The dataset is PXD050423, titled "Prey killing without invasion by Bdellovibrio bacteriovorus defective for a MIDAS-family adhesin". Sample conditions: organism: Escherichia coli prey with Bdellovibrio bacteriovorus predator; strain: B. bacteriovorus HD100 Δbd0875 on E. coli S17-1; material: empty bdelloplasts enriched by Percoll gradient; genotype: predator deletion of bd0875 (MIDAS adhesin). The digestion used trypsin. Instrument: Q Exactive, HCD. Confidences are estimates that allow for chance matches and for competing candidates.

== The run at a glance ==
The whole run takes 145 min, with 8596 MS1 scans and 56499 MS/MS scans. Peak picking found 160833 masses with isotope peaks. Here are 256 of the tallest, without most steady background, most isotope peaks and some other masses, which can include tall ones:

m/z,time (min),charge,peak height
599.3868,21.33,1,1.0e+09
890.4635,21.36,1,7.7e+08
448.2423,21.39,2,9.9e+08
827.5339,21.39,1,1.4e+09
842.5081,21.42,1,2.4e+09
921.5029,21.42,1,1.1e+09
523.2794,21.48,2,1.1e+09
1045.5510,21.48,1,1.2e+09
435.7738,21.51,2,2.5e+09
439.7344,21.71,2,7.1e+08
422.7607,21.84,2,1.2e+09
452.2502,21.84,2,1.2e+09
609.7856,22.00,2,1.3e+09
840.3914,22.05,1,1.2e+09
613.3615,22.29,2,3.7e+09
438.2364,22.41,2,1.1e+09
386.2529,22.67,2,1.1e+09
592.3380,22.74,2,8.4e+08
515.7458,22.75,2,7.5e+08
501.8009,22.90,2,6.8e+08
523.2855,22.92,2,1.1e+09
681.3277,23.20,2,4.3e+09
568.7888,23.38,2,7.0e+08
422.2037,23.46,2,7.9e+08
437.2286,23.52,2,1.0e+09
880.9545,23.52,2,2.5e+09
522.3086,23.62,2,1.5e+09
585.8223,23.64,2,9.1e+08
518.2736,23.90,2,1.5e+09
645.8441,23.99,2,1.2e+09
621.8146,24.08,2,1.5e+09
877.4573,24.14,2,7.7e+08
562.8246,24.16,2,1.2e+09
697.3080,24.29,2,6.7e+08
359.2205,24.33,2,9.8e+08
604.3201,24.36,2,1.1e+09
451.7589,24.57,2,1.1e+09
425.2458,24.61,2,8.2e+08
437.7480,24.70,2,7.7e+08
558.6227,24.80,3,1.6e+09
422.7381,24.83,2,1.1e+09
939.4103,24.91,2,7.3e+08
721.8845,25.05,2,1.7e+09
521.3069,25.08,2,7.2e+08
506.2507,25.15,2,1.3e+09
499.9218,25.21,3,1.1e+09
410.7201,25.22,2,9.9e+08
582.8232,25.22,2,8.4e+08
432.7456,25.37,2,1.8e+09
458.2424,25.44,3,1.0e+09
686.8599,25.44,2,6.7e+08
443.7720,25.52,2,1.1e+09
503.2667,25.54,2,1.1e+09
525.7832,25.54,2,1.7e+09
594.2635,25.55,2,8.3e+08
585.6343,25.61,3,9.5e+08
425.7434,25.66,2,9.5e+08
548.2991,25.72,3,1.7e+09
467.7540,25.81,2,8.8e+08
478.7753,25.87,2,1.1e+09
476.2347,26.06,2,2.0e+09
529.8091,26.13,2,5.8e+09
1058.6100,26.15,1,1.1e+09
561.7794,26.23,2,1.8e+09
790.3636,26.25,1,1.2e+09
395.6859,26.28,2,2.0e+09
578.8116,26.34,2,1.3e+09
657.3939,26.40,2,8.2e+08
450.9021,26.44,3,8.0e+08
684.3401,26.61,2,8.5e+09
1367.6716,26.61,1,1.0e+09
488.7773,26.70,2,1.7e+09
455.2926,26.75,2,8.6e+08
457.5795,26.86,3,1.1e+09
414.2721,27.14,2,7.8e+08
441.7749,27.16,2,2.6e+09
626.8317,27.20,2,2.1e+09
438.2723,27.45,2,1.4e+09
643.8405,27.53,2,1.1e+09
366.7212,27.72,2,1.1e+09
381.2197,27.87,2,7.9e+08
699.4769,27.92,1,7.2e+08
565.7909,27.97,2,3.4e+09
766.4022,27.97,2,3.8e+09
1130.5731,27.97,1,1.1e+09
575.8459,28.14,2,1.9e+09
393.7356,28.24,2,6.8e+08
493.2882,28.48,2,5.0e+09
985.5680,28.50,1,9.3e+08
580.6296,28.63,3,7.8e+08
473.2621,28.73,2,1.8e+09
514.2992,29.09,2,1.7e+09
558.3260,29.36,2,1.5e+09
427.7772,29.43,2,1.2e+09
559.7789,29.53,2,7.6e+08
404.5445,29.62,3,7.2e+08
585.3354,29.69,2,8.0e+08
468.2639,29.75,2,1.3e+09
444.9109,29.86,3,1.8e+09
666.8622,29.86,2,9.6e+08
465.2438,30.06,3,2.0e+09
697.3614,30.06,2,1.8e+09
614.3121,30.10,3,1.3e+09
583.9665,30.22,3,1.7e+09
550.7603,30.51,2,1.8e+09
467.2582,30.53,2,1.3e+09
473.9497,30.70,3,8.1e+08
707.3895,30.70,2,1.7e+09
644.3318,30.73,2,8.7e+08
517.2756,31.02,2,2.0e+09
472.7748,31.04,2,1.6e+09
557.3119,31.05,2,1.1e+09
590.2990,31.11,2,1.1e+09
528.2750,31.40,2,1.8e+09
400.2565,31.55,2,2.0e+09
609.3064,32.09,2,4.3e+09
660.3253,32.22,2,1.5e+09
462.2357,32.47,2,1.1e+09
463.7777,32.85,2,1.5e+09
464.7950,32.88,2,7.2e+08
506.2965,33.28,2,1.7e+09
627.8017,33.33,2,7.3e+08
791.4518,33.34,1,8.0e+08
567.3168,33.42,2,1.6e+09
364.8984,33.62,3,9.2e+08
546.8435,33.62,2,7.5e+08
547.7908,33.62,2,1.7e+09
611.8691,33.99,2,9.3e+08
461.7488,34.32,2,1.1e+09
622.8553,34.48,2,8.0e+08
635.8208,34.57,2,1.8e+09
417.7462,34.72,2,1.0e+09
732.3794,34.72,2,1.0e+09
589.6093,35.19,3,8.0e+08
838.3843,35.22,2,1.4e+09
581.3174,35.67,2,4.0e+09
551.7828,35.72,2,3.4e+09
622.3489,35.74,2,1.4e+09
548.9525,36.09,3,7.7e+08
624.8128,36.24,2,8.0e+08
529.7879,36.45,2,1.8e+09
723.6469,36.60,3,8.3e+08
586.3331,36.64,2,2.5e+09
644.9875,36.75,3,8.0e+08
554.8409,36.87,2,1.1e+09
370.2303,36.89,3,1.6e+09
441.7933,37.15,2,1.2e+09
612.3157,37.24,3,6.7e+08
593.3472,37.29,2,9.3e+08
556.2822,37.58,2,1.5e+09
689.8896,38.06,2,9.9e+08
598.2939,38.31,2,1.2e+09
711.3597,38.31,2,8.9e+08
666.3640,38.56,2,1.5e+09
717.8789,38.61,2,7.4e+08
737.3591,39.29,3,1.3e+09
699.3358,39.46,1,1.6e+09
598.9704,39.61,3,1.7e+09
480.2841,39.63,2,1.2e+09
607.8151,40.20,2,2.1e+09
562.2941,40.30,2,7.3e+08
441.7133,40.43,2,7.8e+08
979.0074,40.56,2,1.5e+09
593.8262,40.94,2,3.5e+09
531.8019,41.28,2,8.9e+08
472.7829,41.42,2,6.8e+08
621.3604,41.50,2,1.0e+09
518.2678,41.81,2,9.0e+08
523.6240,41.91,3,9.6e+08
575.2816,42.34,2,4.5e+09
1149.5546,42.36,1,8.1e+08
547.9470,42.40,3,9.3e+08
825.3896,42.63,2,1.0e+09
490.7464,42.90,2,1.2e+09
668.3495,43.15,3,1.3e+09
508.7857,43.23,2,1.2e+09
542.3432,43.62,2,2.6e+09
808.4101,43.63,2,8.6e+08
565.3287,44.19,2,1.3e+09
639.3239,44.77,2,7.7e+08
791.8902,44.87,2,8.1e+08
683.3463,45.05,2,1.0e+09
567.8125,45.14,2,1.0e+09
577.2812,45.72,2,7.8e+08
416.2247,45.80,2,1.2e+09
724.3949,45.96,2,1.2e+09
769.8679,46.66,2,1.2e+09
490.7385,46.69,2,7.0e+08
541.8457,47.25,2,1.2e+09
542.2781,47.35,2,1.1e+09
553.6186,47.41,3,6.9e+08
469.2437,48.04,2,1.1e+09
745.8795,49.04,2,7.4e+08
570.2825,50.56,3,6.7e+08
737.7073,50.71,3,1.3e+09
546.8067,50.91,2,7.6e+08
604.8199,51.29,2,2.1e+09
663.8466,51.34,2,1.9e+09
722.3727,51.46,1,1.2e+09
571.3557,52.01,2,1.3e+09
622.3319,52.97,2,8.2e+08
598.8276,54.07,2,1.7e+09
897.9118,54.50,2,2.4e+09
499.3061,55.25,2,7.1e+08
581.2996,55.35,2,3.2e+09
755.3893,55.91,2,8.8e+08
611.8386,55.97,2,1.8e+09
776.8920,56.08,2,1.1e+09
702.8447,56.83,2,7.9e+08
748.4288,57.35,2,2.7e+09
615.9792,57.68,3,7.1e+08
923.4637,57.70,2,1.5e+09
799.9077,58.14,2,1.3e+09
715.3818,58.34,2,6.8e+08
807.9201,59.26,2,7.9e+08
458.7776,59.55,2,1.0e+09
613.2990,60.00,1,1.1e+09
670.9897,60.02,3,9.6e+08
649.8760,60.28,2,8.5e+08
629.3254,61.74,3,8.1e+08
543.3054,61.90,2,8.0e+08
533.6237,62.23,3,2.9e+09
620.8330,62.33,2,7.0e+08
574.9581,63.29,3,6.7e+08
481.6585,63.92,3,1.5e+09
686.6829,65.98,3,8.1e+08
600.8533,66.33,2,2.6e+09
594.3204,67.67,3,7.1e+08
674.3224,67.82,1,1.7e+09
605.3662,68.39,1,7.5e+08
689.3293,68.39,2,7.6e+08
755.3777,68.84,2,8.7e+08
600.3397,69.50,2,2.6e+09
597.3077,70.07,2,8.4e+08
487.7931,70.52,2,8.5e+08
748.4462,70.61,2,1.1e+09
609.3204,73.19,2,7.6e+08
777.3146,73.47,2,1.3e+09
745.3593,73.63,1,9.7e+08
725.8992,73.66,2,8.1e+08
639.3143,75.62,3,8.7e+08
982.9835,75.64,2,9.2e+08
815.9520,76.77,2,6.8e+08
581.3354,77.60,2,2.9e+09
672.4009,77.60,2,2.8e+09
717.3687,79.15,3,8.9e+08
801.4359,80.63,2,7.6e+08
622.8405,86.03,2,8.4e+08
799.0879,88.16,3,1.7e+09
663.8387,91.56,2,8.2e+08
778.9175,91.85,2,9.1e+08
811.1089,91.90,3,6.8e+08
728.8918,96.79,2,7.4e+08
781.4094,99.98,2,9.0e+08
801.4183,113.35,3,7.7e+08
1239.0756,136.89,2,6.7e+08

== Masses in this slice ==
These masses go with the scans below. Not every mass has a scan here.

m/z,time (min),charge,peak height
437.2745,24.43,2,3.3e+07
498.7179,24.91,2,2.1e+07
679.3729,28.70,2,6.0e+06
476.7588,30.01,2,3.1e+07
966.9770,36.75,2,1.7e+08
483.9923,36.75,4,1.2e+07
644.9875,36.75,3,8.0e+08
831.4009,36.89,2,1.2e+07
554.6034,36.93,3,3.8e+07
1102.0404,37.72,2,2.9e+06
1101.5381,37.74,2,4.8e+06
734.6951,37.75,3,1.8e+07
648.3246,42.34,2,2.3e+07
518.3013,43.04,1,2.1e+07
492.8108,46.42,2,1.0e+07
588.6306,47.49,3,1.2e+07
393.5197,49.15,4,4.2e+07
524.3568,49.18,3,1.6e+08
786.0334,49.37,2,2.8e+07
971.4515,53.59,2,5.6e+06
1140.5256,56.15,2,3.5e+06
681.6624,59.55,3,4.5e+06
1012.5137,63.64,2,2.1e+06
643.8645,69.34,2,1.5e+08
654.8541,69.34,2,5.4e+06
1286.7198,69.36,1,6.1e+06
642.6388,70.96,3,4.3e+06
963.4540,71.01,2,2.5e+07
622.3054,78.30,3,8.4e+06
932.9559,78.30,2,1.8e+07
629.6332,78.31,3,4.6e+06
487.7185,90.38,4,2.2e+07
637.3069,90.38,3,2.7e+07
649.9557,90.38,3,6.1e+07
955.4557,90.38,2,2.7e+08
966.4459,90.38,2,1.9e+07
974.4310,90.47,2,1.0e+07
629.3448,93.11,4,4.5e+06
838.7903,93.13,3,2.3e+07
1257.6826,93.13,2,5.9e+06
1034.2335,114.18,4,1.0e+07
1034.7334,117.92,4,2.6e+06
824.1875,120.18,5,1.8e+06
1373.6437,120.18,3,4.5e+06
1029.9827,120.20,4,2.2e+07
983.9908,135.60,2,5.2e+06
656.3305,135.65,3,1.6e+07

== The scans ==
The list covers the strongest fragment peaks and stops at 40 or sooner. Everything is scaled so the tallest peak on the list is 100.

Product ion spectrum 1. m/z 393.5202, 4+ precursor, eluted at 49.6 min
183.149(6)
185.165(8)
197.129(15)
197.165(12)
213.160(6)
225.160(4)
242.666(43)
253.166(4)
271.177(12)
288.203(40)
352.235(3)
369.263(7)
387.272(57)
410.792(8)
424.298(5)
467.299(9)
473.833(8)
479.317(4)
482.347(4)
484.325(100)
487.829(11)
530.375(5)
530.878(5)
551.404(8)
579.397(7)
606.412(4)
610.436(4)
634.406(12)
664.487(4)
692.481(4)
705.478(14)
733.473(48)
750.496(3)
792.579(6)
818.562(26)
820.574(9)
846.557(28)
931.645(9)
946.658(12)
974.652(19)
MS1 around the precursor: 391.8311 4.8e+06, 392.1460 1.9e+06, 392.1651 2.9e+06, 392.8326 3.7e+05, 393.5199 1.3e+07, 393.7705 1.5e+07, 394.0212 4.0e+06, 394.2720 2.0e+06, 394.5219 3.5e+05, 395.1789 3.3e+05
Proposed sequence: KIVIRPLPGLPVIR, probable
Fragment ions:
  185.165 internal IV-CO
  197.129 internal PV
  213.160 internal IV
  225.160 b2-NH3
  242.666 y4²⁺
  271.177 y2-NH3
  288.203 y2
  369.263 y3-H2O
  387.272 y3
  410.792 b7²⁺
  467.299 y4-NH3
  479.317 b9-NH3²⁺
  482.347 internal IVIR
  484.325 y4
  487.829 b9²⁺
  610.436 b5
  792.579 a7
  820.574 b7
  946.658 a9
  974.652 b9

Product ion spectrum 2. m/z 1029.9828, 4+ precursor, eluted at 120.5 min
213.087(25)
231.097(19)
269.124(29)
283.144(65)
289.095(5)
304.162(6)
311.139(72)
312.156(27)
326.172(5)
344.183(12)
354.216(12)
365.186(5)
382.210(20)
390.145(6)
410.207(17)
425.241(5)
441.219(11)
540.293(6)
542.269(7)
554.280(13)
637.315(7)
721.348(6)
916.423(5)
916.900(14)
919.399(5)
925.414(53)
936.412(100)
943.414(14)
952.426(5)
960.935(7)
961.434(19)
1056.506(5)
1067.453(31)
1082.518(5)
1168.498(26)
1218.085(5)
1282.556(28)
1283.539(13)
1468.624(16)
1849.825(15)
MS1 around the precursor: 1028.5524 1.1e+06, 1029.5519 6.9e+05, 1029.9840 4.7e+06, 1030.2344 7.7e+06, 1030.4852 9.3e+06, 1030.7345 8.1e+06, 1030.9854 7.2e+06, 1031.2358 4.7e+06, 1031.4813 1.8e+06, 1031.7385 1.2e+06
Proposed sequence: YFVPDVLETC[+57.0215]QLSMGLTELAPGNLWNTMPC[+57.0215]HTHER, probable
Fragment ions:
  213.087 internal PD
  231.097 internal ET
  269.124 internal PGN
  283.144 a2
  289.095 internal C[+57.0215]Q
  304.162 y2
  311.139 b2
  312.156 internal VPD
  326.172 internal LET-H2O
  344.183 internal LET
  382.210 a3
  390.145 internal TC[+57.0215]Q
  410.207 b3
  425.241 internal PDVL
  441.219 y3
  542.269 y4
  554.280 internal PDVLE
  916.900 y15-NH3²⁺
  925.414 y15²⁺
  936.412 y7
  952.426 y16-NH3²⁺
  960.935 y16²⁺
  1067.453 y8
  1168.498 y9
  1468.624 y11
  1849.825 y15

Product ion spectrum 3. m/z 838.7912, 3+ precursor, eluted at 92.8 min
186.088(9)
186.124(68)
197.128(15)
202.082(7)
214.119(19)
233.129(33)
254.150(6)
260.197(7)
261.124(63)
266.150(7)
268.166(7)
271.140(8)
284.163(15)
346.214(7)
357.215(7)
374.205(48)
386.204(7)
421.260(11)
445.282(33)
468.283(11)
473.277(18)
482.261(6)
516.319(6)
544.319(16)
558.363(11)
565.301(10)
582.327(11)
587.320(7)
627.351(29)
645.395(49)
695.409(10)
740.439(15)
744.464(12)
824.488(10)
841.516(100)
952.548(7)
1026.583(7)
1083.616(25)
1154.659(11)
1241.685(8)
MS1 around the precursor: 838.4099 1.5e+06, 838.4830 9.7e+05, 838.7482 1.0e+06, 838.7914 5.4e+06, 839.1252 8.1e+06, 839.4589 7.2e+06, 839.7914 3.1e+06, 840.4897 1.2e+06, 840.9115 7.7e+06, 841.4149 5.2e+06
Proposed sequence: NVPYIVATITSNSAGGQPVSLANLK, confident
Fragment ions:
  186.088 internal GQ
  186.124 a2
  197.128 internal VP
  202.082 internal SN
  214.119 b2
  233.129 internal PY-CO
  260.197 y2
  261.124 internal PY
  266.150 internal PVS-H2O
  284.163 internal PVS
  357.215 y3-NH3
  374.205 internal PYI
  386.204 internal SLAN
  421.260 y8²⁺
  445.282 y4
  468.283 internal PVSLA
  473.277 internal VPYI
  558.363 y5
  582.327 internal PVSLAN
  587.320 b5
  645.395 y6
  744.464 y7
  824.488 y8-NH3
  841.516 y8
  952.548 y9-NH3
  1026.583 y10
  1083.616 y11
  1154.659 y12
  1241.685 y13

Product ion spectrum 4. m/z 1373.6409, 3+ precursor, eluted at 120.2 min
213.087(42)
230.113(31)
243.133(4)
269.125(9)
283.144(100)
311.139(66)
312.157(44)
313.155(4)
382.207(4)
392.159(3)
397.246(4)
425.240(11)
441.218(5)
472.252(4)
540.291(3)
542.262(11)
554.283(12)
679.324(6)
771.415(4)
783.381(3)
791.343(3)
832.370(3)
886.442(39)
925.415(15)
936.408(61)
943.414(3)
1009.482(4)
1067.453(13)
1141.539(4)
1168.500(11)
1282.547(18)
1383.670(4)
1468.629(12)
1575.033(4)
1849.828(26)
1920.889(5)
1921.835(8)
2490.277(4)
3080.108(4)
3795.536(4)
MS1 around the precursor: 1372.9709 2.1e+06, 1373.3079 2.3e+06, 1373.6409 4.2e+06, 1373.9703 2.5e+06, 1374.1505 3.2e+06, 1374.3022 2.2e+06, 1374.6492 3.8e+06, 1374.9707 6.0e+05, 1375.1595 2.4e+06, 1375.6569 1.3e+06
Proposed sequence: YFVPDVLETC[+57.0215]QLSMGLTELAPGNLWNTMPC[+57.0215]HTHER isolated at M+2, likely; alternatively YFVPDVLETC[+57.0215]Q[+0.9840]LSMGLTELAPGNLWNTMPC[+57.0215]HTHER isolated at M+1, unlikely
Fragment ions under the best match:
  213.087 internal PD
  243.133 internal LE
  269.125 internal PGN
  283.144 a2
  311.139 b2
  312.157 internal VPD
  382.207 a3
  425.240 internal PDVL
  441.218 y3
  542.262 y4
  554.283 internal PDVLE
  679.324 y5
  791.343 y12²⁺
  925.415 y15²⁺
  936.408 y7
  1067.453 y8
  1168.500 y9
  1282.547 y10
  1468.629 y11
  1849.828 y15
  1920.889 y16

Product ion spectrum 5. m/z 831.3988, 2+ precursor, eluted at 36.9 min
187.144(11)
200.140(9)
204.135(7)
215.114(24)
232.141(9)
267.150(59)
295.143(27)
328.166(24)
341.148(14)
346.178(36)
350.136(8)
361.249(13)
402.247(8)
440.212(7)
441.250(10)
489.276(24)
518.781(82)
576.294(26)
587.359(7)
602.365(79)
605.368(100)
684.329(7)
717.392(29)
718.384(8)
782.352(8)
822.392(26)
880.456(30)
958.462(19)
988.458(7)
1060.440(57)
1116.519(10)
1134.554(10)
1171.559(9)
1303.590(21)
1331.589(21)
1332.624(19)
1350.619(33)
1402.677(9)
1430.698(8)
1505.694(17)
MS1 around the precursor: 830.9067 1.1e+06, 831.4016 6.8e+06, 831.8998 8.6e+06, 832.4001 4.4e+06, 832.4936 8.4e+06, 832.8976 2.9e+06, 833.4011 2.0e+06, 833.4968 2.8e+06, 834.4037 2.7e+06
Proposed sequence: FFSEDRYDLSAVGR, confident
Fragment ions:
  215.114 y2-NH3
  232.141 y2
  267.150 a2
  295.143 b2
  402.247 y4
  489.276 y5
  518.781 y9²⁺
  576.294 y10²⁺
  602.365 y6
  684.329 y12²⁺
  717.392 y7
  782.352 b6
  822.392 precursor-H2O²⁺
  880.456 y8
  1060.440 b8
  1134.554 y10-NH3
  1331.589 b11
  1350.619 y12-NH3

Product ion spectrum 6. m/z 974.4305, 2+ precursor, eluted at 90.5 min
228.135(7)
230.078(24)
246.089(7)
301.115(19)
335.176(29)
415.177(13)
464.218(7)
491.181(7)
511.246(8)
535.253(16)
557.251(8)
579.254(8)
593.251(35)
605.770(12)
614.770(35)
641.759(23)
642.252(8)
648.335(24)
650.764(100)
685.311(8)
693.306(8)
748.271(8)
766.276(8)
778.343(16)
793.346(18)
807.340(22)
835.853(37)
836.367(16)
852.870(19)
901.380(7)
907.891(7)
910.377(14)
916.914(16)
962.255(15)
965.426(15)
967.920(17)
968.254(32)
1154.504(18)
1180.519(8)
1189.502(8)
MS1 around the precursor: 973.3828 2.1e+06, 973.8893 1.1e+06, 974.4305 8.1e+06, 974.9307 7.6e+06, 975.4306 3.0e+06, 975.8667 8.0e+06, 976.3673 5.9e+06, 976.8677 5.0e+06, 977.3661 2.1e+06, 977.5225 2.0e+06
Proposed sequence: DSVGAVVMGPYADLAEGMK plus a calcium ion in place of two protons (+37.947 Da), site not determined, possible
Fragment ions:
  335.176 y3
  464.218 y4
  511.246 b6-H2O
  535.253 y5
  648.335 y6
  916.914 y18²⁺
  965.426 precursor-H2O²⁺
  1189.502 y11

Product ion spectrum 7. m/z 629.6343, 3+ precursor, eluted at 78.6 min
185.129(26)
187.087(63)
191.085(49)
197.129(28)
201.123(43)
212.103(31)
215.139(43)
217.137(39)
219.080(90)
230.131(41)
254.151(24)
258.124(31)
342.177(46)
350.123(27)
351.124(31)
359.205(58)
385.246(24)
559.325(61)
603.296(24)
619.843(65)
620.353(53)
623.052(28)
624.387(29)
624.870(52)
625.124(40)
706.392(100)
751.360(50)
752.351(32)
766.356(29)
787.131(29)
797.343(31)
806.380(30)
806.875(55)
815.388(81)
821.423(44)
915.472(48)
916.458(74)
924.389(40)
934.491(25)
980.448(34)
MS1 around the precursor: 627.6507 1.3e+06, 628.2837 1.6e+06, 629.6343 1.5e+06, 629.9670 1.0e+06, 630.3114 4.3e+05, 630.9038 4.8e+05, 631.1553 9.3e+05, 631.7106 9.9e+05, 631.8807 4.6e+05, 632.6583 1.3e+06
Proposed sequence: no peptide assigned

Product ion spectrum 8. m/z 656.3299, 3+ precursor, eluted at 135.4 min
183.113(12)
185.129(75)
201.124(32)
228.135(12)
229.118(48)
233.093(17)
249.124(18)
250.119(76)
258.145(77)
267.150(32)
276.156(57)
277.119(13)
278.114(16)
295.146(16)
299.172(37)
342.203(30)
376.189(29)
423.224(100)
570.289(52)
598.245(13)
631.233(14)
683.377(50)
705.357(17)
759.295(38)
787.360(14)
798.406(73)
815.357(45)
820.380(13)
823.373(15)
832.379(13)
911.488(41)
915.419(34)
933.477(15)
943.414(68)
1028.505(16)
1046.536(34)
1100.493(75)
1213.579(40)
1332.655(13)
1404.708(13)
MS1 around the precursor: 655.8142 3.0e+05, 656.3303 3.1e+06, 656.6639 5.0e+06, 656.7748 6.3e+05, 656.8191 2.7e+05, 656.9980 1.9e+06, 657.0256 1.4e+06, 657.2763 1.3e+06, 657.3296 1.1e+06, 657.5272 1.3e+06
Proposed sequence: ALNYTTEQILDLFFEK with a sodium ion in place of a proton (+21.982 Da); the site is not settled, probable
Fragment ions:
  185.129 b2
  201.124 internal LD-CO
  228.135 internal LN
  229.118 internal LD
  249.124 internal FE-CO
  250.119 internal NY-CO
  258.145 y2-H2O
  267.150 internal FF-CO
  276.156 y2
  277.119 internal FE
  278.114 internal NY
  295.146 internal FF
  299.172 b3
  342.203 internal ILD
  376.189 internal DLF
  423.224 y3
  570.289 y4
  683.377 y5
  787.360 a7
  798.406 y6
  815.357 b7
  911.488 y7
  915.419 a8
  943.414 b8
  1404.708 y11

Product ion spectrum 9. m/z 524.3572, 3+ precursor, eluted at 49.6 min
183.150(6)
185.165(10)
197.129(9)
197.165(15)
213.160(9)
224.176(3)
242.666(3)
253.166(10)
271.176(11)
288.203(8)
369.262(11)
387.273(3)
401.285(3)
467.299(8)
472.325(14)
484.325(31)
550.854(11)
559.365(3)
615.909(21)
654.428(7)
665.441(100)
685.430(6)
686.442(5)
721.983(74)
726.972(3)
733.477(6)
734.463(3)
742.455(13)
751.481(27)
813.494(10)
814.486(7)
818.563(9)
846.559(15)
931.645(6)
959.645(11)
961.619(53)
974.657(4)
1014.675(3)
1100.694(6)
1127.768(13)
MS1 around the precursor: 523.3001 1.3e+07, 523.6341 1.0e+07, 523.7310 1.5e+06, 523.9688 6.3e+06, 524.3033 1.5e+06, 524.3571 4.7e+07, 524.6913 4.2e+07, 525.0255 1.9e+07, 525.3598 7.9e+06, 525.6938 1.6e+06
Same neutral mass as scan 1, in a different charge state and at about the same time. Recurring here: scan 1's b9, y2, y3, y4 and y4²⁺.
Proposed sequence: KIVIRPLPGLPVIR, confident
Fragment ions:
  185.165 internal IV-CO
  197.129 internal PV
  213.160 internal IV
  224.176 b2-H2O
  242.666 y4²⁺
  271.176 y2-NH3
  288.203 y2
  369.262 y3-H2O
  387.273 y3
  467.299 y4-NH3
  484.325 y4
  550.854 y10-NH3²⁺
  559.365 y10²⁺
  615.909 y11²⁺
  654.428 y6
  665.441 y12²⁺
  721.983 y13²⁺
  734.463 y7-NH3
  751.481 y7
  961.619 y9
  974.657 b9
  1100.694 y10-NH3

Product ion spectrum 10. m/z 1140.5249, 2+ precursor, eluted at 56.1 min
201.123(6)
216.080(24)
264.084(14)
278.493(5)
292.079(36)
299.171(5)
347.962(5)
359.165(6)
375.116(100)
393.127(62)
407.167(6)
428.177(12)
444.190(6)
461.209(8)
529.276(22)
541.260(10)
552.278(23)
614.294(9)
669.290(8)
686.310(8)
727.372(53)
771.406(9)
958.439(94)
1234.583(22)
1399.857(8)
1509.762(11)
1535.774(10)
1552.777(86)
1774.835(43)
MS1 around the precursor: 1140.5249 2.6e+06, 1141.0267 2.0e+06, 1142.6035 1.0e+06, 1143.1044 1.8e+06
Proposed sequence: C[+57.0215]MTIPSDQLYLPGHDYVDR, probable
Fragment ions:
  264.084 a2
  292.079 b2
  375.116 b3-H2O
  393.127 b3
  407.167 internal PGHD
  428.177 internal PSDQ
  541.260 internal PSDQL
  552.278 y4
  958.439 y8
  1234.583 y10
  1774.835 y15

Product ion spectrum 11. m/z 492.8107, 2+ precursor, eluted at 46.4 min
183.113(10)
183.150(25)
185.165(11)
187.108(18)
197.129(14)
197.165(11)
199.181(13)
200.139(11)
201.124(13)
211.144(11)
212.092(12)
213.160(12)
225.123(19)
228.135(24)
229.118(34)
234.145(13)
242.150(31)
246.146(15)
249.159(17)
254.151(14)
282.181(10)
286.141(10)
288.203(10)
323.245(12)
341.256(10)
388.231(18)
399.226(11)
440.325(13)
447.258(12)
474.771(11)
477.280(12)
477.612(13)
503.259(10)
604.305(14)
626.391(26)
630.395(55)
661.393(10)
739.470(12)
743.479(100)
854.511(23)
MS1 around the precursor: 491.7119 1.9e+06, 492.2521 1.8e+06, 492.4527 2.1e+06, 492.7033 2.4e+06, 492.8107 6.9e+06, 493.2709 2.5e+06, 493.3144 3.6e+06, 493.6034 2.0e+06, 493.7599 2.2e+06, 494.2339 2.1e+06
Proposed sequence: LQLGTALLR, probable
Fragment ions:
  225.123 b2-NH3
  242.150 b2
  288.203 y2
  630.395 y6
  743.479 y7
  854.511 y8-NH3

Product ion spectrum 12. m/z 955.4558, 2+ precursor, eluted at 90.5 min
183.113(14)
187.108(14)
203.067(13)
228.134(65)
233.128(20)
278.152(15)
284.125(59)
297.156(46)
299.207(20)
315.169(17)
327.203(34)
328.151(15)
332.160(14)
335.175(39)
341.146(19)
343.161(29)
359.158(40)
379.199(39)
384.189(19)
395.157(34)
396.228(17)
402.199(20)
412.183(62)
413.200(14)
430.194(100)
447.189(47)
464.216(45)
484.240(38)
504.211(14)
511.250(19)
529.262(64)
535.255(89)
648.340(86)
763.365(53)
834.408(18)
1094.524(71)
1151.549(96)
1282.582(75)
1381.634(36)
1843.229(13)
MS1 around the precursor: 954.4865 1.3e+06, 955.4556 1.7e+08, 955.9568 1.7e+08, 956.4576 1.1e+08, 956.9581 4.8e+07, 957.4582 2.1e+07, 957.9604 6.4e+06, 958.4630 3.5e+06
Proposed sequence: DSVGAVVMGPYADLAEGMK, confident
Fragment ions:
  187.108 internal SV
  203.067 b2
  228.134 internal VGA
  278.152 y2
  284.125 b3-H2O
  315.169 internal SVGA
  327.203 internal VGAV
  332.160 internal PYA
  335.175 y3
  341.146 b4-H2O
  359.158 b4
  402.199 a5
  412.183 b5-H2O
  430.194 b5
  447.189 y4-NH3
  464.216 y4
  511.250 b6-H2O
  529.262 b6
  535.255 y5
  648.340 y6
  763.365 y7
  834.408 y8
  1094.524 y10
  1151.549 y11
  1282.582 y12

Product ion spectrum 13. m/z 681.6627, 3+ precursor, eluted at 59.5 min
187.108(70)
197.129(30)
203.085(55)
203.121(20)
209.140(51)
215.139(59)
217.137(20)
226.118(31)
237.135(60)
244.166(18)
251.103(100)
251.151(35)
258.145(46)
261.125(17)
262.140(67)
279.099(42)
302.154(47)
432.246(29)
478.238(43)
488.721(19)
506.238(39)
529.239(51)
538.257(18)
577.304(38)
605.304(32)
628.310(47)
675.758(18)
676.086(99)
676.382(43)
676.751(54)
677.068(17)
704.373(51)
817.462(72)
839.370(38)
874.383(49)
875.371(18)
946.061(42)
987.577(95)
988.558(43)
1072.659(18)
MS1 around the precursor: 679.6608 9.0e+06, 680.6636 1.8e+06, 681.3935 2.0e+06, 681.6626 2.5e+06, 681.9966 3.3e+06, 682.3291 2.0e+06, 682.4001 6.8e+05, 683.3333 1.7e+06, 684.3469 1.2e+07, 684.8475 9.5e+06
Proposed sequence: DYIHVMDLADGHVVAMEK, probable
Fragment ions:
  251.103 a2
  258.145 y2-H2O
  279.099 b2
  302.154 internal VAM
  478.238 y4
  529.239 b4
  577.304 y5
  628.310 b5
  676.382 y6
  874.383 b7

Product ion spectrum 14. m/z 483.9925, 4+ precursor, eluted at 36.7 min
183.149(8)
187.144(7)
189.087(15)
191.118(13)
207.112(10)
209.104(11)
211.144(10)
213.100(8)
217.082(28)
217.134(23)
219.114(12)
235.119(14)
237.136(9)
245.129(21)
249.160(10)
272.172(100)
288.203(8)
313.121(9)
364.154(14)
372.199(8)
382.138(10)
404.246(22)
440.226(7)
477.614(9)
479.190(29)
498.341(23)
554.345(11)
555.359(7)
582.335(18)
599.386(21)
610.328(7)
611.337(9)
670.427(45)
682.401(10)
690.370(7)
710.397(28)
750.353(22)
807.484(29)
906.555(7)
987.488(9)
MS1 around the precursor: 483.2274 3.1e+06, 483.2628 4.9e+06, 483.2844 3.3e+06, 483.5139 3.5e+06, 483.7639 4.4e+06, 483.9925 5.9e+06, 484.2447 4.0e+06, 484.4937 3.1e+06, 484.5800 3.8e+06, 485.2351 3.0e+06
Proposed sequence: SEFAENDAYVHATPLIR, confident
Fragment ions:
  189.087 a2
  217.082 b2
  288.203 y2
  364.154 b3
  404.246 y7²⁺
  498.341 y4
  599.386 y5
  670.427 y6
  807.484 y7
  906.555 y8

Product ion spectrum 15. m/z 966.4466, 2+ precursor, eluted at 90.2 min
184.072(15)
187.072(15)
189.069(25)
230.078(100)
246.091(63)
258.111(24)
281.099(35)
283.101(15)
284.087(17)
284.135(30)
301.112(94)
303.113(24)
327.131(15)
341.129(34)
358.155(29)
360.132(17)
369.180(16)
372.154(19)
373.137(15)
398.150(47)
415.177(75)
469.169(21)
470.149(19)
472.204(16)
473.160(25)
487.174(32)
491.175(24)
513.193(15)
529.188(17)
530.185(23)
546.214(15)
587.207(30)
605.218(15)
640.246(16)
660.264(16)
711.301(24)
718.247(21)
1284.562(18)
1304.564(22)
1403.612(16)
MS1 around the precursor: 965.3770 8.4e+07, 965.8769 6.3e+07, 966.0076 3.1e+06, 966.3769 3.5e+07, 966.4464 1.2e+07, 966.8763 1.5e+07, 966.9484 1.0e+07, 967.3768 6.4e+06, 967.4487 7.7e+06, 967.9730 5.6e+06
Proposed sequence: DSVGAVVMGPYADLAEGMK and a sodium ion in place of a proton (+21.982 Da), position not fixed by the fragments, possible
Fragment ions:
  469.169 y4-NH3
  1304.564 y12
  1403.612 y13

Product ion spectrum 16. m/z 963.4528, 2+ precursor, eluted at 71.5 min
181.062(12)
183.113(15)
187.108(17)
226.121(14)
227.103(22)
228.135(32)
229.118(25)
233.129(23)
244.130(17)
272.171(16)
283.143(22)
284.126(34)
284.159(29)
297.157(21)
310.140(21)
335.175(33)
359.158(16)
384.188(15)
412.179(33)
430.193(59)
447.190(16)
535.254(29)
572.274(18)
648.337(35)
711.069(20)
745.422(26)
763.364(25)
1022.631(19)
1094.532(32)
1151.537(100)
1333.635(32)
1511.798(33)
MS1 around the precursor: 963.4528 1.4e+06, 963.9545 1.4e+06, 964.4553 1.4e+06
Against scan 12, this peptide measures about 15.99 Da heavier. The peaks in common include that scan's b4, b5, y3, y5, y6, y7 and y11.
Proposed sequence: DSVGAVVM[+15.9949]GPYADLAEGMK, probable
Fragment ions:
  187.108 internal SV
  228.135 internal VGA
  229.118 internal DL
  244.130 internal SVG
  284.126 b3-H2O
  335.175 y3
  359.158 b4
  412.179 b5-H2O
  430.193 b5
  447.190 y4-NH3
  535.254 y5
  648.337 y6
  763.364 y7
  1151.537 y11
  1333.635 y13-CH4SO

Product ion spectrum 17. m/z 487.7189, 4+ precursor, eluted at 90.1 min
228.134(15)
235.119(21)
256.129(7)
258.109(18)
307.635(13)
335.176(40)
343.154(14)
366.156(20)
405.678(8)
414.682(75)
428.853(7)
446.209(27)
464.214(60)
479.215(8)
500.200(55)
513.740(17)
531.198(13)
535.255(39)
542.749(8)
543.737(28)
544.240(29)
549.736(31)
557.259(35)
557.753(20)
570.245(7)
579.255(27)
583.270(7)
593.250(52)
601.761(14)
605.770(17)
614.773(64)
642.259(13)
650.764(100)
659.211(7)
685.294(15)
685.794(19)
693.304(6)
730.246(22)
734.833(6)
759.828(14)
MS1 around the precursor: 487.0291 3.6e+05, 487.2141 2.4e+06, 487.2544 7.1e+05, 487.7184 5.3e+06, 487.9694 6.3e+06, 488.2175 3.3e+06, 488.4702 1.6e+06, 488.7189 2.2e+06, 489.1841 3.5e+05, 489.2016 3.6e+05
Proposed sequence: DSVGAVVMGPYADLAEGMK with a calcium ion in place of two protons (+37.947 Da); the site is not settled, possible
Fragment ions:
  335.176 y3
  446.209 y4-H2O
  464.214 y4
  535.255 y5
  759.828 y14²⁺

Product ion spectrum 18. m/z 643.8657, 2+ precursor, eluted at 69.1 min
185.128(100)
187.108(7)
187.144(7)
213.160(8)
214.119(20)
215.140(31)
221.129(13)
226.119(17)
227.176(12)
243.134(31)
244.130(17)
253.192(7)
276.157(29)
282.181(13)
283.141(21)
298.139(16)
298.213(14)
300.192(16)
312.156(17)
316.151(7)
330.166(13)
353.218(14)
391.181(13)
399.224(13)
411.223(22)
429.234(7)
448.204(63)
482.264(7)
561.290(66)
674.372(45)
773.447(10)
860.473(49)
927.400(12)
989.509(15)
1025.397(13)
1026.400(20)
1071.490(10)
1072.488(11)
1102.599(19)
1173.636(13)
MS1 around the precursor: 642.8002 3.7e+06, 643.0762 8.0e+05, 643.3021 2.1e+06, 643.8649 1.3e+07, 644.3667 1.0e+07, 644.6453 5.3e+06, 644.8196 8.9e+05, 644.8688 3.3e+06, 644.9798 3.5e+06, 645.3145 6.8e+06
Proposed sequence: IALESVLLGDKE, confident
Fragment ions:
  185.128 b2
  187.108 internal SV
  213.160 internal VL
  215.140 internal LE-CO
  227.176 internal LL
  243.134 internal LE
  244.130 internal DK
  276.157 y2
  282.181 internal SVL-H2O
  298.139 internal ESV-H2O
  298.213 b3
  300.192 internal SVL
  312.156 internal LES-H2O
  316.151 internal ESV
  330.166 internal LES
  391.181 y3
  399.224 internal LLGD
  429.234 internal LESV
  448.204 y4
  561.290 y5
  674.372 y6
  773.447 y7
  860.473 y8
  989.509 y9
  1102.599 y10
  1173.636 y11

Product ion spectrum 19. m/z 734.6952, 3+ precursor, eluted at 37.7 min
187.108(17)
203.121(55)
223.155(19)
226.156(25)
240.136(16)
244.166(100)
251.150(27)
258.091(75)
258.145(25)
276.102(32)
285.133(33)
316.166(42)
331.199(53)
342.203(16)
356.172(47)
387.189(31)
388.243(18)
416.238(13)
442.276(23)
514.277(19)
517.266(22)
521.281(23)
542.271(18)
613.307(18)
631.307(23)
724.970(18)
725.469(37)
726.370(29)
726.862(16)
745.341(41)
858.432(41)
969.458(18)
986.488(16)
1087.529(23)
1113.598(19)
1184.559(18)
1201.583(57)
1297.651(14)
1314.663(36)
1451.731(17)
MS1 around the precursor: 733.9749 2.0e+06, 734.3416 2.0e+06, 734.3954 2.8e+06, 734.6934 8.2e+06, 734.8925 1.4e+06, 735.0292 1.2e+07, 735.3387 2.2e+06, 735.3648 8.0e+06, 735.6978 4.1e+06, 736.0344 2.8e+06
Proposed sequence: GSMASVAFHLNTQLNNGESPK, confident
Fragment ions:
  187.108 internal SV
  223.155 internal HL-CO
  226.156 y2-H2O
  240.136 internal ASV-H2O
  244.166 y2
  251.150 internal HL
  258.091 b3-H2O
  258.145 internal ASV
  276.102 b3
  285.133 internal FH
  331.199 y3
  356.172 internal AFH
  517.266 y5
  631.307 y6
  726.370 y13²⁺
  745.341 y7
  858.432 y8
  969.458 y9-NH3
  986.488 y9
  1087.529 y10
  1184.559 y11-NH3
  1201.583 y11
  1297.651 y12-NH3
  1314.663 y12
  1451.731 y13

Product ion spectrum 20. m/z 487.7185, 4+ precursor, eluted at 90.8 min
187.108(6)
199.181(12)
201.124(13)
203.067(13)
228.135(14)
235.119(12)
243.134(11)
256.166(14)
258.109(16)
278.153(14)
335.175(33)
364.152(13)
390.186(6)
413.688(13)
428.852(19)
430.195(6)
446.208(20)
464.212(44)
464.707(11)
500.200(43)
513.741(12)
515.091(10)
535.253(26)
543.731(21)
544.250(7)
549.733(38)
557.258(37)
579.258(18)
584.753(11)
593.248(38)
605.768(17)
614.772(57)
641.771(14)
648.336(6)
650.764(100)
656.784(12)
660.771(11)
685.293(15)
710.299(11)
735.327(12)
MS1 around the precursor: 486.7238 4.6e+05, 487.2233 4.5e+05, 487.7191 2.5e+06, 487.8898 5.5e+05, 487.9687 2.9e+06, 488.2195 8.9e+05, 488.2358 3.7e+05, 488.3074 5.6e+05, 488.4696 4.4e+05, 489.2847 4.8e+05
Compared with scan 12, this peptide measures about 37.95 Da heavier. The peaks in common include that scan's b2, b5, y2, y3, y4, y5 and y6.
Proposed sequence: DSVGAVVMGPYADLAEGMK + a calcium ion in place of two protons (+37.947 Da) (site open), probable
Fragment ions:
  203.067 b2
  228.135 internal VGA
  258.109 internal AEG
  278.153 y2
  335.175 y3
  430.195 b5
  446.208 y4-H2O
  464.212 y4
  535.253 y5
  648.336 y6
  660.771 y12²⁺
  710.299 y13²⁺

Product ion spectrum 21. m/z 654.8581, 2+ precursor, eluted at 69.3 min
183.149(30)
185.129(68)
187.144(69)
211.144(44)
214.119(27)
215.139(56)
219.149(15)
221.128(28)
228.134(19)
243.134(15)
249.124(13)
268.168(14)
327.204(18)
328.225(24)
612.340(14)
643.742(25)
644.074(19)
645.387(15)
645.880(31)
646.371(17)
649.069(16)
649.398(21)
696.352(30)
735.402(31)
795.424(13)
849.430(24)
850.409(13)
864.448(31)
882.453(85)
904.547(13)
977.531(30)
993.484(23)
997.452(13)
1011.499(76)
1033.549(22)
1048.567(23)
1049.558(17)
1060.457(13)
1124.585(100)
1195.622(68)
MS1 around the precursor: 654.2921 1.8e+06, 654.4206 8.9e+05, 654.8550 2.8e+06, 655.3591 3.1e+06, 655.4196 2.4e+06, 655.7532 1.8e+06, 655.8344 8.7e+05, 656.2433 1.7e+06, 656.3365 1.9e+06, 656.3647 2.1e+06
Against scan 18, this peptide measures about 21.98 Da heavier. Recurring here: scan 18's b2. Shifted by that mass: that scan's y6 to 696.352, y7 to 795.424, y8 to 882.453, y9 to 1011.499, y10 to 1124.585.
Proposed sequence: IALESVLLGDKE, carrying a sodium ion in place of a proton (+21.982 Da) at an undetermined site, probable
Fragment ions:
  185.129 b2
  215.139 internal LE-CO
  243.134 internal LE
  696.352 y6
  795.424 y7
  864.448 y8-H2O
  882.453 y8
  993.484 y9-H2O
  1011.499 y9
  1033.549 b10
  1124.585 y10
  1195.622 y11

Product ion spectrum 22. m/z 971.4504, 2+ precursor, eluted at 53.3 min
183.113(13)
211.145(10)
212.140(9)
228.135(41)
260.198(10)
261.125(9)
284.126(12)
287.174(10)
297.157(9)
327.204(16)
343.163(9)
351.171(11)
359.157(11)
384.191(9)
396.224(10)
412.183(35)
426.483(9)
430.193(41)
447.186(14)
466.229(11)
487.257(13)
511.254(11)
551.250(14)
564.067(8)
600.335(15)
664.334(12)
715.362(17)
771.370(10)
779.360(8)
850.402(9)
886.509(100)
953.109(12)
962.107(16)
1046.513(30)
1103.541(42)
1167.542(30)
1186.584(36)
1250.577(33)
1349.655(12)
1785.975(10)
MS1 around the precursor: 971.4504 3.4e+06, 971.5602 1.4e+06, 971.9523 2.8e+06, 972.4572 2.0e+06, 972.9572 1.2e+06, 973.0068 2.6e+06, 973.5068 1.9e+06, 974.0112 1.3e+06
Relative to scan 16, the neutral mass is about 16.00 Da heavier. Shared peaks include scan 16's b4 and b5. Moved by the same mass: that scan's y3 to 351.171, y5 to 551.250, y6 to 664.334, y7 to 779.360, y11 to 1167.542.
Proposed sequence: DSVGAVVM[+15.9949]GPYADLAEGM[+15.9949]K, probable
Fragment ions:
  228.135 internal VGA
  284.126 b3-H2O
  287.174 y3-CH4SO
  327.204 internal VGAV
  351.171 y3
  359.157 b4
  412.183 b5-H2O
  430.193 b5
  447.186 internal PYAD
  511.254 b6-H2O
  551.250 y5
  600.335 y6-CH4SO
  664.334 y6
  715.362 y7-CH4SO
  779.360 y7
  850.402 y8
  1046.513 y10-CH4SO
  1103.541 y11-CH4SO
  1167.542 y11
  1250.577 y12-CH4SO

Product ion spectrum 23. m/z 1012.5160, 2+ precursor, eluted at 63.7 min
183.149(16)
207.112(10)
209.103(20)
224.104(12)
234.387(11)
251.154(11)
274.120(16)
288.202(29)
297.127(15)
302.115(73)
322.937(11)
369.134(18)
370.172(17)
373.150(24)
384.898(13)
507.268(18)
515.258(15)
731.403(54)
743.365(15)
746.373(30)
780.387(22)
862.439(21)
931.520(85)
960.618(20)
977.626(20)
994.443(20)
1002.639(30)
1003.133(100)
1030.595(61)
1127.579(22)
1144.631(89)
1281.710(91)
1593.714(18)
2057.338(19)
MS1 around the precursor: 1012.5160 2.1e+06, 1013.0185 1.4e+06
Proposed sequence: DWAAEGLHNVSISQVELR, probable
Fragment ions:
  274.120 a2
  288.202 y2
  302.115 b2
  373.150 b3
  731.403 y6
  931.520 y8
  994.443 b9
  1030.595 y9
  1144.631 y10
  1281.710 y11

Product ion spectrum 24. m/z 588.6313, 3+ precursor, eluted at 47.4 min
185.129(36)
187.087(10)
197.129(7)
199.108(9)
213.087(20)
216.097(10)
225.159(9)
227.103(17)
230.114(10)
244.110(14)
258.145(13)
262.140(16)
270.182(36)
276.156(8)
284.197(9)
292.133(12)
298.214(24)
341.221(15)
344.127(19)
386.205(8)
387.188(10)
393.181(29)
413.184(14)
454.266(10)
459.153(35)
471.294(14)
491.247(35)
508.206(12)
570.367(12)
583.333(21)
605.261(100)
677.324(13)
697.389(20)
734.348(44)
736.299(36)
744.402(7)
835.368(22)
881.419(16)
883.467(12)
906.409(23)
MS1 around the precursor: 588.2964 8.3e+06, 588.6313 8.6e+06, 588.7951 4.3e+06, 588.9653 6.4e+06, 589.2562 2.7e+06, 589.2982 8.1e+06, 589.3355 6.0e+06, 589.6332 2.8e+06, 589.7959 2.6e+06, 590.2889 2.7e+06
Proposed sequence: KLTQPEWFGWSQEK, confident
Fragment ions:
  225.159 b2-NH3
  258.145 y2-H2O
  276.156 y2
  386.205 y3-H2O
  387.188 y3-NH3
  413.184 internal PEW
  454.266 b4-NH3
  471.294 b4
  491.247 y4
  677.324 y5
  697.389 b6
  734.348 y6
  881.419 y7
  883.467 b7

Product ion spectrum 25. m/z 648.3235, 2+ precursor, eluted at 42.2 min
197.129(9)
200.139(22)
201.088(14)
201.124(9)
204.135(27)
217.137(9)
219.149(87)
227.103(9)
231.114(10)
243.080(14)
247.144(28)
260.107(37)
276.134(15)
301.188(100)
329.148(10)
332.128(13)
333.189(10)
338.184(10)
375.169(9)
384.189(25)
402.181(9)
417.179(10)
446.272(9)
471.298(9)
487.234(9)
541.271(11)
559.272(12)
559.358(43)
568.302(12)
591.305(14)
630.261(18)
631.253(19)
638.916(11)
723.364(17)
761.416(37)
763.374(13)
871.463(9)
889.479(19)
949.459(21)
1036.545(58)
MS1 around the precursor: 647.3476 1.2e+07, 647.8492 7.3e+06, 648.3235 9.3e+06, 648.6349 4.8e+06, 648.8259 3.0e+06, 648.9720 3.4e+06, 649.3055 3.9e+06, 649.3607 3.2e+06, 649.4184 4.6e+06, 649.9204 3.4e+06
Proposed sequence: MQFQSDILGTR, confident
Fragment ions:
  243.080 b2-NH3
  260.107 b2
  333.189 y3
  446.272 y4
  559.358 y5
  761.416 y7
  871.463 y8-H2O
  889.479 y8
  1036.545 y9

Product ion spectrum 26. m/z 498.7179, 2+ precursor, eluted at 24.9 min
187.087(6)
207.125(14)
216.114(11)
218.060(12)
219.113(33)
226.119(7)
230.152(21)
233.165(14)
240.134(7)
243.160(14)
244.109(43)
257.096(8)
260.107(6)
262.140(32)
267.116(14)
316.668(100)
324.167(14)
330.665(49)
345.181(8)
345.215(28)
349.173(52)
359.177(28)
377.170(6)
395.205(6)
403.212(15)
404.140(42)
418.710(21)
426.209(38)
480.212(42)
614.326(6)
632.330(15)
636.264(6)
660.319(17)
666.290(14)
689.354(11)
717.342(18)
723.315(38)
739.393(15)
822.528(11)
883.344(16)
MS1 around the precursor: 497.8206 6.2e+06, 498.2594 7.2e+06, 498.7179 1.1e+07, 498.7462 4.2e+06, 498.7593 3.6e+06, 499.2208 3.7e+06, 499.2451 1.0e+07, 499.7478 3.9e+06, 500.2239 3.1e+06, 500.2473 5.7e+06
Proposed sequence: LC[+57.0215]GWMSDK, possible; alternatively IC[+57.0215]GWMSDK, possible
Fragment ions under the best match:
  262.140 y2
  349.173 y3
  404.140 internal C[+57.0215]GW
  480.212 y4
  666.290 y5
  723.315 y6
  883.344 y7

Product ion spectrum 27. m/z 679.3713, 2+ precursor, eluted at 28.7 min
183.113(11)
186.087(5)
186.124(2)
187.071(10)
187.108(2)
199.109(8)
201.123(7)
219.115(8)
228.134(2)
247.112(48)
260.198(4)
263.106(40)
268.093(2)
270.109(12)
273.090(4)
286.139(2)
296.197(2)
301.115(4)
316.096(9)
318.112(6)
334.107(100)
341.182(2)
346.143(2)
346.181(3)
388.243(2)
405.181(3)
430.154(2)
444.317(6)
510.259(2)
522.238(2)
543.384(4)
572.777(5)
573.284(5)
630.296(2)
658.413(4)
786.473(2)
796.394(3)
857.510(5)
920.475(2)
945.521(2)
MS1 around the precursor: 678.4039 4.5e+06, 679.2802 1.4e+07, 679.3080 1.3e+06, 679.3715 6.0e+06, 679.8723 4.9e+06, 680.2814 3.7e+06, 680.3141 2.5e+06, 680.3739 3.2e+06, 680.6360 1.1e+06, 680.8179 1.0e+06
Proposed sequence: VTANDAQDVALLK, probable
Fragment ions:
  183.113 b2-H2O
  201.123 b2
  260.198 y2
  444.317 y4
  543.384 y5
  658.413 y6
  786.473 y7
  857.510 y8

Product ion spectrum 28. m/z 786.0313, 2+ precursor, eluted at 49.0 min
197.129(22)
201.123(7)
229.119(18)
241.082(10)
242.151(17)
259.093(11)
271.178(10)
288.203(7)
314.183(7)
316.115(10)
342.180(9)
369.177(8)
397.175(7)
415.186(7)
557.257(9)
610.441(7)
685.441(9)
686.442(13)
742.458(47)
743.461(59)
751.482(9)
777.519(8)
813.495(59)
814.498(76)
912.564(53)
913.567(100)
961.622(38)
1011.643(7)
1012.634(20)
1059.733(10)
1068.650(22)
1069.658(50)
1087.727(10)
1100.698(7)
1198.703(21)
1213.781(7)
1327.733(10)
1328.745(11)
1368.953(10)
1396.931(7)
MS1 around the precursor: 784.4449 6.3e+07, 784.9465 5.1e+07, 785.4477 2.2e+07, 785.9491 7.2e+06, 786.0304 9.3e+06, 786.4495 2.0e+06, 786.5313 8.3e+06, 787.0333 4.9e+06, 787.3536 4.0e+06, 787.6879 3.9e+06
Same neutral mass as scan 9, in a different charge state. Recurring here: scan 9's y2, y7 and y9.
Proposed sequence: KIVIRPLPGLPVIR, probable
Fragment ions:
  271.178 y2-NH3
  288.203 y2
  610.441 b5
  751.482 y7
  777.519 precursor-NH3²⁺
  961.622 y9
  1059.733 a10
  1087.727 b10
  1100.698 y10-NH3
  1213.781 y11-NH3
  1368.953 a13
  1396.931 b13

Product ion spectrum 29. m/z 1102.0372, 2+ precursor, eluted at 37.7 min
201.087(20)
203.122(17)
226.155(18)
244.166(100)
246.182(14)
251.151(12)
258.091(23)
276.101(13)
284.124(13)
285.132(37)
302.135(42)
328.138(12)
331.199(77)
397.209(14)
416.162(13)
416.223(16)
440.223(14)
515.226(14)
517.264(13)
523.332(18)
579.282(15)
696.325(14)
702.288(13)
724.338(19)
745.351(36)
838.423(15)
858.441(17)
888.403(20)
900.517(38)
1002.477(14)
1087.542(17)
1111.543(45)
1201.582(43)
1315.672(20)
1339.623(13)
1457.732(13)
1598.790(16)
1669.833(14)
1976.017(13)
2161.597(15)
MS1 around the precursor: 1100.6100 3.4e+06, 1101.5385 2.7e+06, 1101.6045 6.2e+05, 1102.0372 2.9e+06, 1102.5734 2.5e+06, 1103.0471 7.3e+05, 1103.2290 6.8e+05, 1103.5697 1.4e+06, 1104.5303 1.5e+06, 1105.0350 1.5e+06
Proposed sequence: GSMASVAFHLNTQLNNGESPK isolated at M+1, confident
Fragment ions:
  226.155 y2-H2O
  244.166 y2
  251.151 internal HL
  258.091 b3-H2O
  276.101 b3
  331.199 y3
  416.162 b5-H2O
  515.226 b6-H2O
  517.264 y5
  745.351 y7
  858.441 y8
  888.403 b9
  1087.542 y10
  1201.582 y11
  1457.732 b14
  1598.790 y14
  1669.833 y15

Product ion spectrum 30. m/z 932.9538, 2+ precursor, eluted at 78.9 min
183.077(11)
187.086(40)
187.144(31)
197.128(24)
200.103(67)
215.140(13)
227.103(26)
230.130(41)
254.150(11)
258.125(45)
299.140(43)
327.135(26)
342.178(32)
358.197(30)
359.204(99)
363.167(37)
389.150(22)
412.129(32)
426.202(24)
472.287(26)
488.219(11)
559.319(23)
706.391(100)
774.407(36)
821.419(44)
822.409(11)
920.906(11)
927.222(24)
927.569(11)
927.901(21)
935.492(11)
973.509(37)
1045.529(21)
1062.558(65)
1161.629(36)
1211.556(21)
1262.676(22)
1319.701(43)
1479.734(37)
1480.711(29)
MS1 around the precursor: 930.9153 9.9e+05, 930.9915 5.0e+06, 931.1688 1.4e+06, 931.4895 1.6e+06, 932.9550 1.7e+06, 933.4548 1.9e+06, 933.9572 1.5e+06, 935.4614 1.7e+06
Proposed sequence: AWQC[+57.0215]GTVQLDFSLPSR, confident
Fragment ions:
  230.130 a2
  258.125 b2
  342.178 y3-NH3
  359.204 y3
  472.287 y4
  559.319 y5
  706.391 y6
  821.419 y7
  1045.529 y9-NH3
  1062.558 y9
  1161.629 y10
  1262.676 y11
  1319.701 y12
  1479.734 y13

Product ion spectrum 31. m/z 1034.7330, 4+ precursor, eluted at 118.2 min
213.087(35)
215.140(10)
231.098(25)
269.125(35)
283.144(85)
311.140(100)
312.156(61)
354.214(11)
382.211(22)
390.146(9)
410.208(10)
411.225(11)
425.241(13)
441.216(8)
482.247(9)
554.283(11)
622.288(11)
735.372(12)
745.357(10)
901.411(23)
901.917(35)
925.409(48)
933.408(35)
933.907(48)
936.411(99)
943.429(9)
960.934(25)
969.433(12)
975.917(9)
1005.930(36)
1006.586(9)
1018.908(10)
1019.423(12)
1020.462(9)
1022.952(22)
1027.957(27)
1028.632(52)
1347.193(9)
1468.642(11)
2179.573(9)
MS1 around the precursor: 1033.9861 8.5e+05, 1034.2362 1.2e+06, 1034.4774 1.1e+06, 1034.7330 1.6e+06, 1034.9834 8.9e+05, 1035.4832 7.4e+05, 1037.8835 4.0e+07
Proposed sequence: YFVPDVLETC[+57.0215]QLSM[+15.9949]GLTELAPGNLWNTMPC[+57.0215]HTHER isolated at M+3, possible
Fragment ions:
  213.087 internal PD
  215.140 internal LT
  231.098 internal ET
  269.125 internal PGN
  283.144 a2
  311.140 b2
  312.156 internal VPD
  382.211 a3
  390.146 internal TC[+57.0215]Q
  410.208 b3
  411.225 internal VPDV
  425.241 internal PDVL
  441.216 y3
  554.283 internal PDVLE
  622.288 b5
  925.409 y15²⁺
  936.411 y7
  960.934 y16²⁺

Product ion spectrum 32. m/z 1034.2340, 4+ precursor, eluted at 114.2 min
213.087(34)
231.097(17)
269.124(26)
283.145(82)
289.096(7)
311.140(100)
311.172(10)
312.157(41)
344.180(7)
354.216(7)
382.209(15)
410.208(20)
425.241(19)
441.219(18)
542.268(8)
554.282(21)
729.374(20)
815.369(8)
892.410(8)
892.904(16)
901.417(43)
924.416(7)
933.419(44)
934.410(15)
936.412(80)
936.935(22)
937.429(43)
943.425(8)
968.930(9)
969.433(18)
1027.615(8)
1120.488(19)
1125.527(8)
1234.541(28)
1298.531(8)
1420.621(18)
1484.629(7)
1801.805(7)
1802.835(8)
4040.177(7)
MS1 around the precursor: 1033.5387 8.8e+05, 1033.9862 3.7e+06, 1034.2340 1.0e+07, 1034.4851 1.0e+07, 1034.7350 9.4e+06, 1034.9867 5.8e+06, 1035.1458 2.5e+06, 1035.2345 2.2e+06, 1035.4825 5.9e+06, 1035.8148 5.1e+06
Proposed sequence: YFVPDVLETC[+57.0215]QLSMGLTELAPGNLWNTM[+15.9949]PC[+57.0215]HTHER isolated at M+1, probable
Fragment ions:
  213.087 internal PD
  231.097 internal ET
  269.124 internal PGN
  283.145 a2
  289.096 internal C[+57.0215]Q
  311.140 b2
  312.157 internal VPD
  344.180 internal LET
  382.209 a3
  410.208 b3
  425.241 internal PDVL
  441.219 y3
  542.268 y4
  554.282 internal PDVLE
  901.417 y15-CH4SO²⁺
  924.416 y15-H2O²⁺
  933.419 y15²⁺
  936.412 y7
  936.935 y16-CH4SO²⁺
  937.429 y16-CH4SO²⁺ M+1
  968.930 y16²⁺
  969.433 y16²⁺ M+1
  1120.488 y9-CH4SO
  1234.541 y10-CH4SO
  1298.531 y10
  1420.621 y11-CH4SO
  1484.629 y11

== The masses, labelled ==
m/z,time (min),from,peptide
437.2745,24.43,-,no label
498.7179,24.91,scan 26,LC[+57.0215]GWMSDK (I or L uncertain)
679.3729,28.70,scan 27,VTANDAQDVALLK
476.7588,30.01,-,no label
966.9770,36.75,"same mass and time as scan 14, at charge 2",SEFAENDAYVHATPLIR
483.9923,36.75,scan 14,SEFAENDAYVHATPLIR
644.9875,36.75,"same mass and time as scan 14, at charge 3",SEFAENDAYVHATPLIR
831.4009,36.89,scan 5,FFSEDRYDLSAVGR
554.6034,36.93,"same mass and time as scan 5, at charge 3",FFSEDRYDLSAVGR
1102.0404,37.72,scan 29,GSMASVAFHLNTQLNNGESPK isolated at M+1
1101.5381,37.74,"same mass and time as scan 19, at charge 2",GSMASVAFHLNTQLNNGESPK
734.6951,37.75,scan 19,GSMASVAFHLNTQLNNGESPK
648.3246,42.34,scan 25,MQFQSDILGTR
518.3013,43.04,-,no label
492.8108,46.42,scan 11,LQLGTALLR
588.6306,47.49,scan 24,KLTQPEWFGWSQEK
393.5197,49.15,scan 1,KIVIRPLPGLPVIR
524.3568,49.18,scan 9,KIVIRPLPGLPVIR
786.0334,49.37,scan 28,KIVIRPLPGLPVIR
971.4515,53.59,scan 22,DSVGAVVM[+15.9949]GPYADLAEGM[+15.9949]K
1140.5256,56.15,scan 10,C[+57.0215]MTIPSDQLYLPGHDYVDR
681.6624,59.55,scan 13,DYIHVMDLADGHVVAMEK
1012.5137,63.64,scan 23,DWAAEGLHNVSISQVELR
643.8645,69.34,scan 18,IALESVLLGDKE
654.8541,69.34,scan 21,"IALESVLLGDKE and a sodium ion in place of a proton (+21.982 Da), position not fixed by the fragments"
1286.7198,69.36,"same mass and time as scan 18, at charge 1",IALESVLLGDKE
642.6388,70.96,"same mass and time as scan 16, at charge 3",DSVGAVVM[+15.9949]GPYADLAEGMK
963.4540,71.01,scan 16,DSVGAVVM[+15.9949]GPYADLAEGMK
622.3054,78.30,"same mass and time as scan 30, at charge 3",AWQC[+57.0215]GTVQLDFSLPSR
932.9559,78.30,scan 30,AWQC[+57.0215]GTVQLDFSLPSR
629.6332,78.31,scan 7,no label
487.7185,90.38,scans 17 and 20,"DSVGAVVMGPYADLAEGMK plus a calcium ion in place of two protons (+37.947 Da), site not determined"
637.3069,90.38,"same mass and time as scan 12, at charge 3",DSVGAVVMGPYADLAEGMK
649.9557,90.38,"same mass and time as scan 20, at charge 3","DSVGAVVMGPYADLAEGMK, carrying a calcium ion in place of two protons (+37.947 Da) at an undetermined site"
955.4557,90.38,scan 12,DSVGAVVMGPYADLAEGMK
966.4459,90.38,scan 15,DSVGAVVMGPYADLAEGMK with a sodium ion in place of a proton (+21.982 Da); the site is not settled (only a guess)
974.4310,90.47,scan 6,DSVGAVVMGPYADLAEGMK with a calcium ion in place of two protons (+37.947 Da); the site is not settled (only a guess)
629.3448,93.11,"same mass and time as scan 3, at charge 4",NVPYIVATITSNSAGGQPVSLANLK
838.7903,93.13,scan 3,NVPYIVATITSNSAGGQPVSLANLK
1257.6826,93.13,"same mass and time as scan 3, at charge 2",NVPYIVATITSNSAGGQPVSLANLK
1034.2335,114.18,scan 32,YFVPDVLETC[+57.0215]QLSMGLTELAPGNLWNTM[+15.9949]PC[+57.0215]HTHER isolated at M+1
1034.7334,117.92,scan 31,YFVPDVLETC[+57.0215]QLSM[+15.9949]GLTELAPGNLWNTMPC[+57.0215]HTHER isolated at M+3 (uncertain)
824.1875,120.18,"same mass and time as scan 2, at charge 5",YFVPDVLETC[+57.0215]QLSMGLTELAPGNLWNTMPC[+57.0215]HTHER
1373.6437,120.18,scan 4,YFVPDVLETC[+57.0215]QLSMGLTELAPGNLWNTMPC[+57.0215]HTHER isolated at M+2 (uncertain)
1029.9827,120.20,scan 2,YFVPDVLETC[+57.0215]QLSMGLTELAPGNLWNTMPC[+57.0215]HTHER
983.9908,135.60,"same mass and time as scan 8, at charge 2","ALNYTTEQILDLFFEK and a sodium ion in place of a proton (+21.982 Da), position not fixed by the fragments"
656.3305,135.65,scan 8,"ALNYTTEQILDLFFEK, carrying a sodium ion in place of a proton (+21.982 Da) at an undetermined site"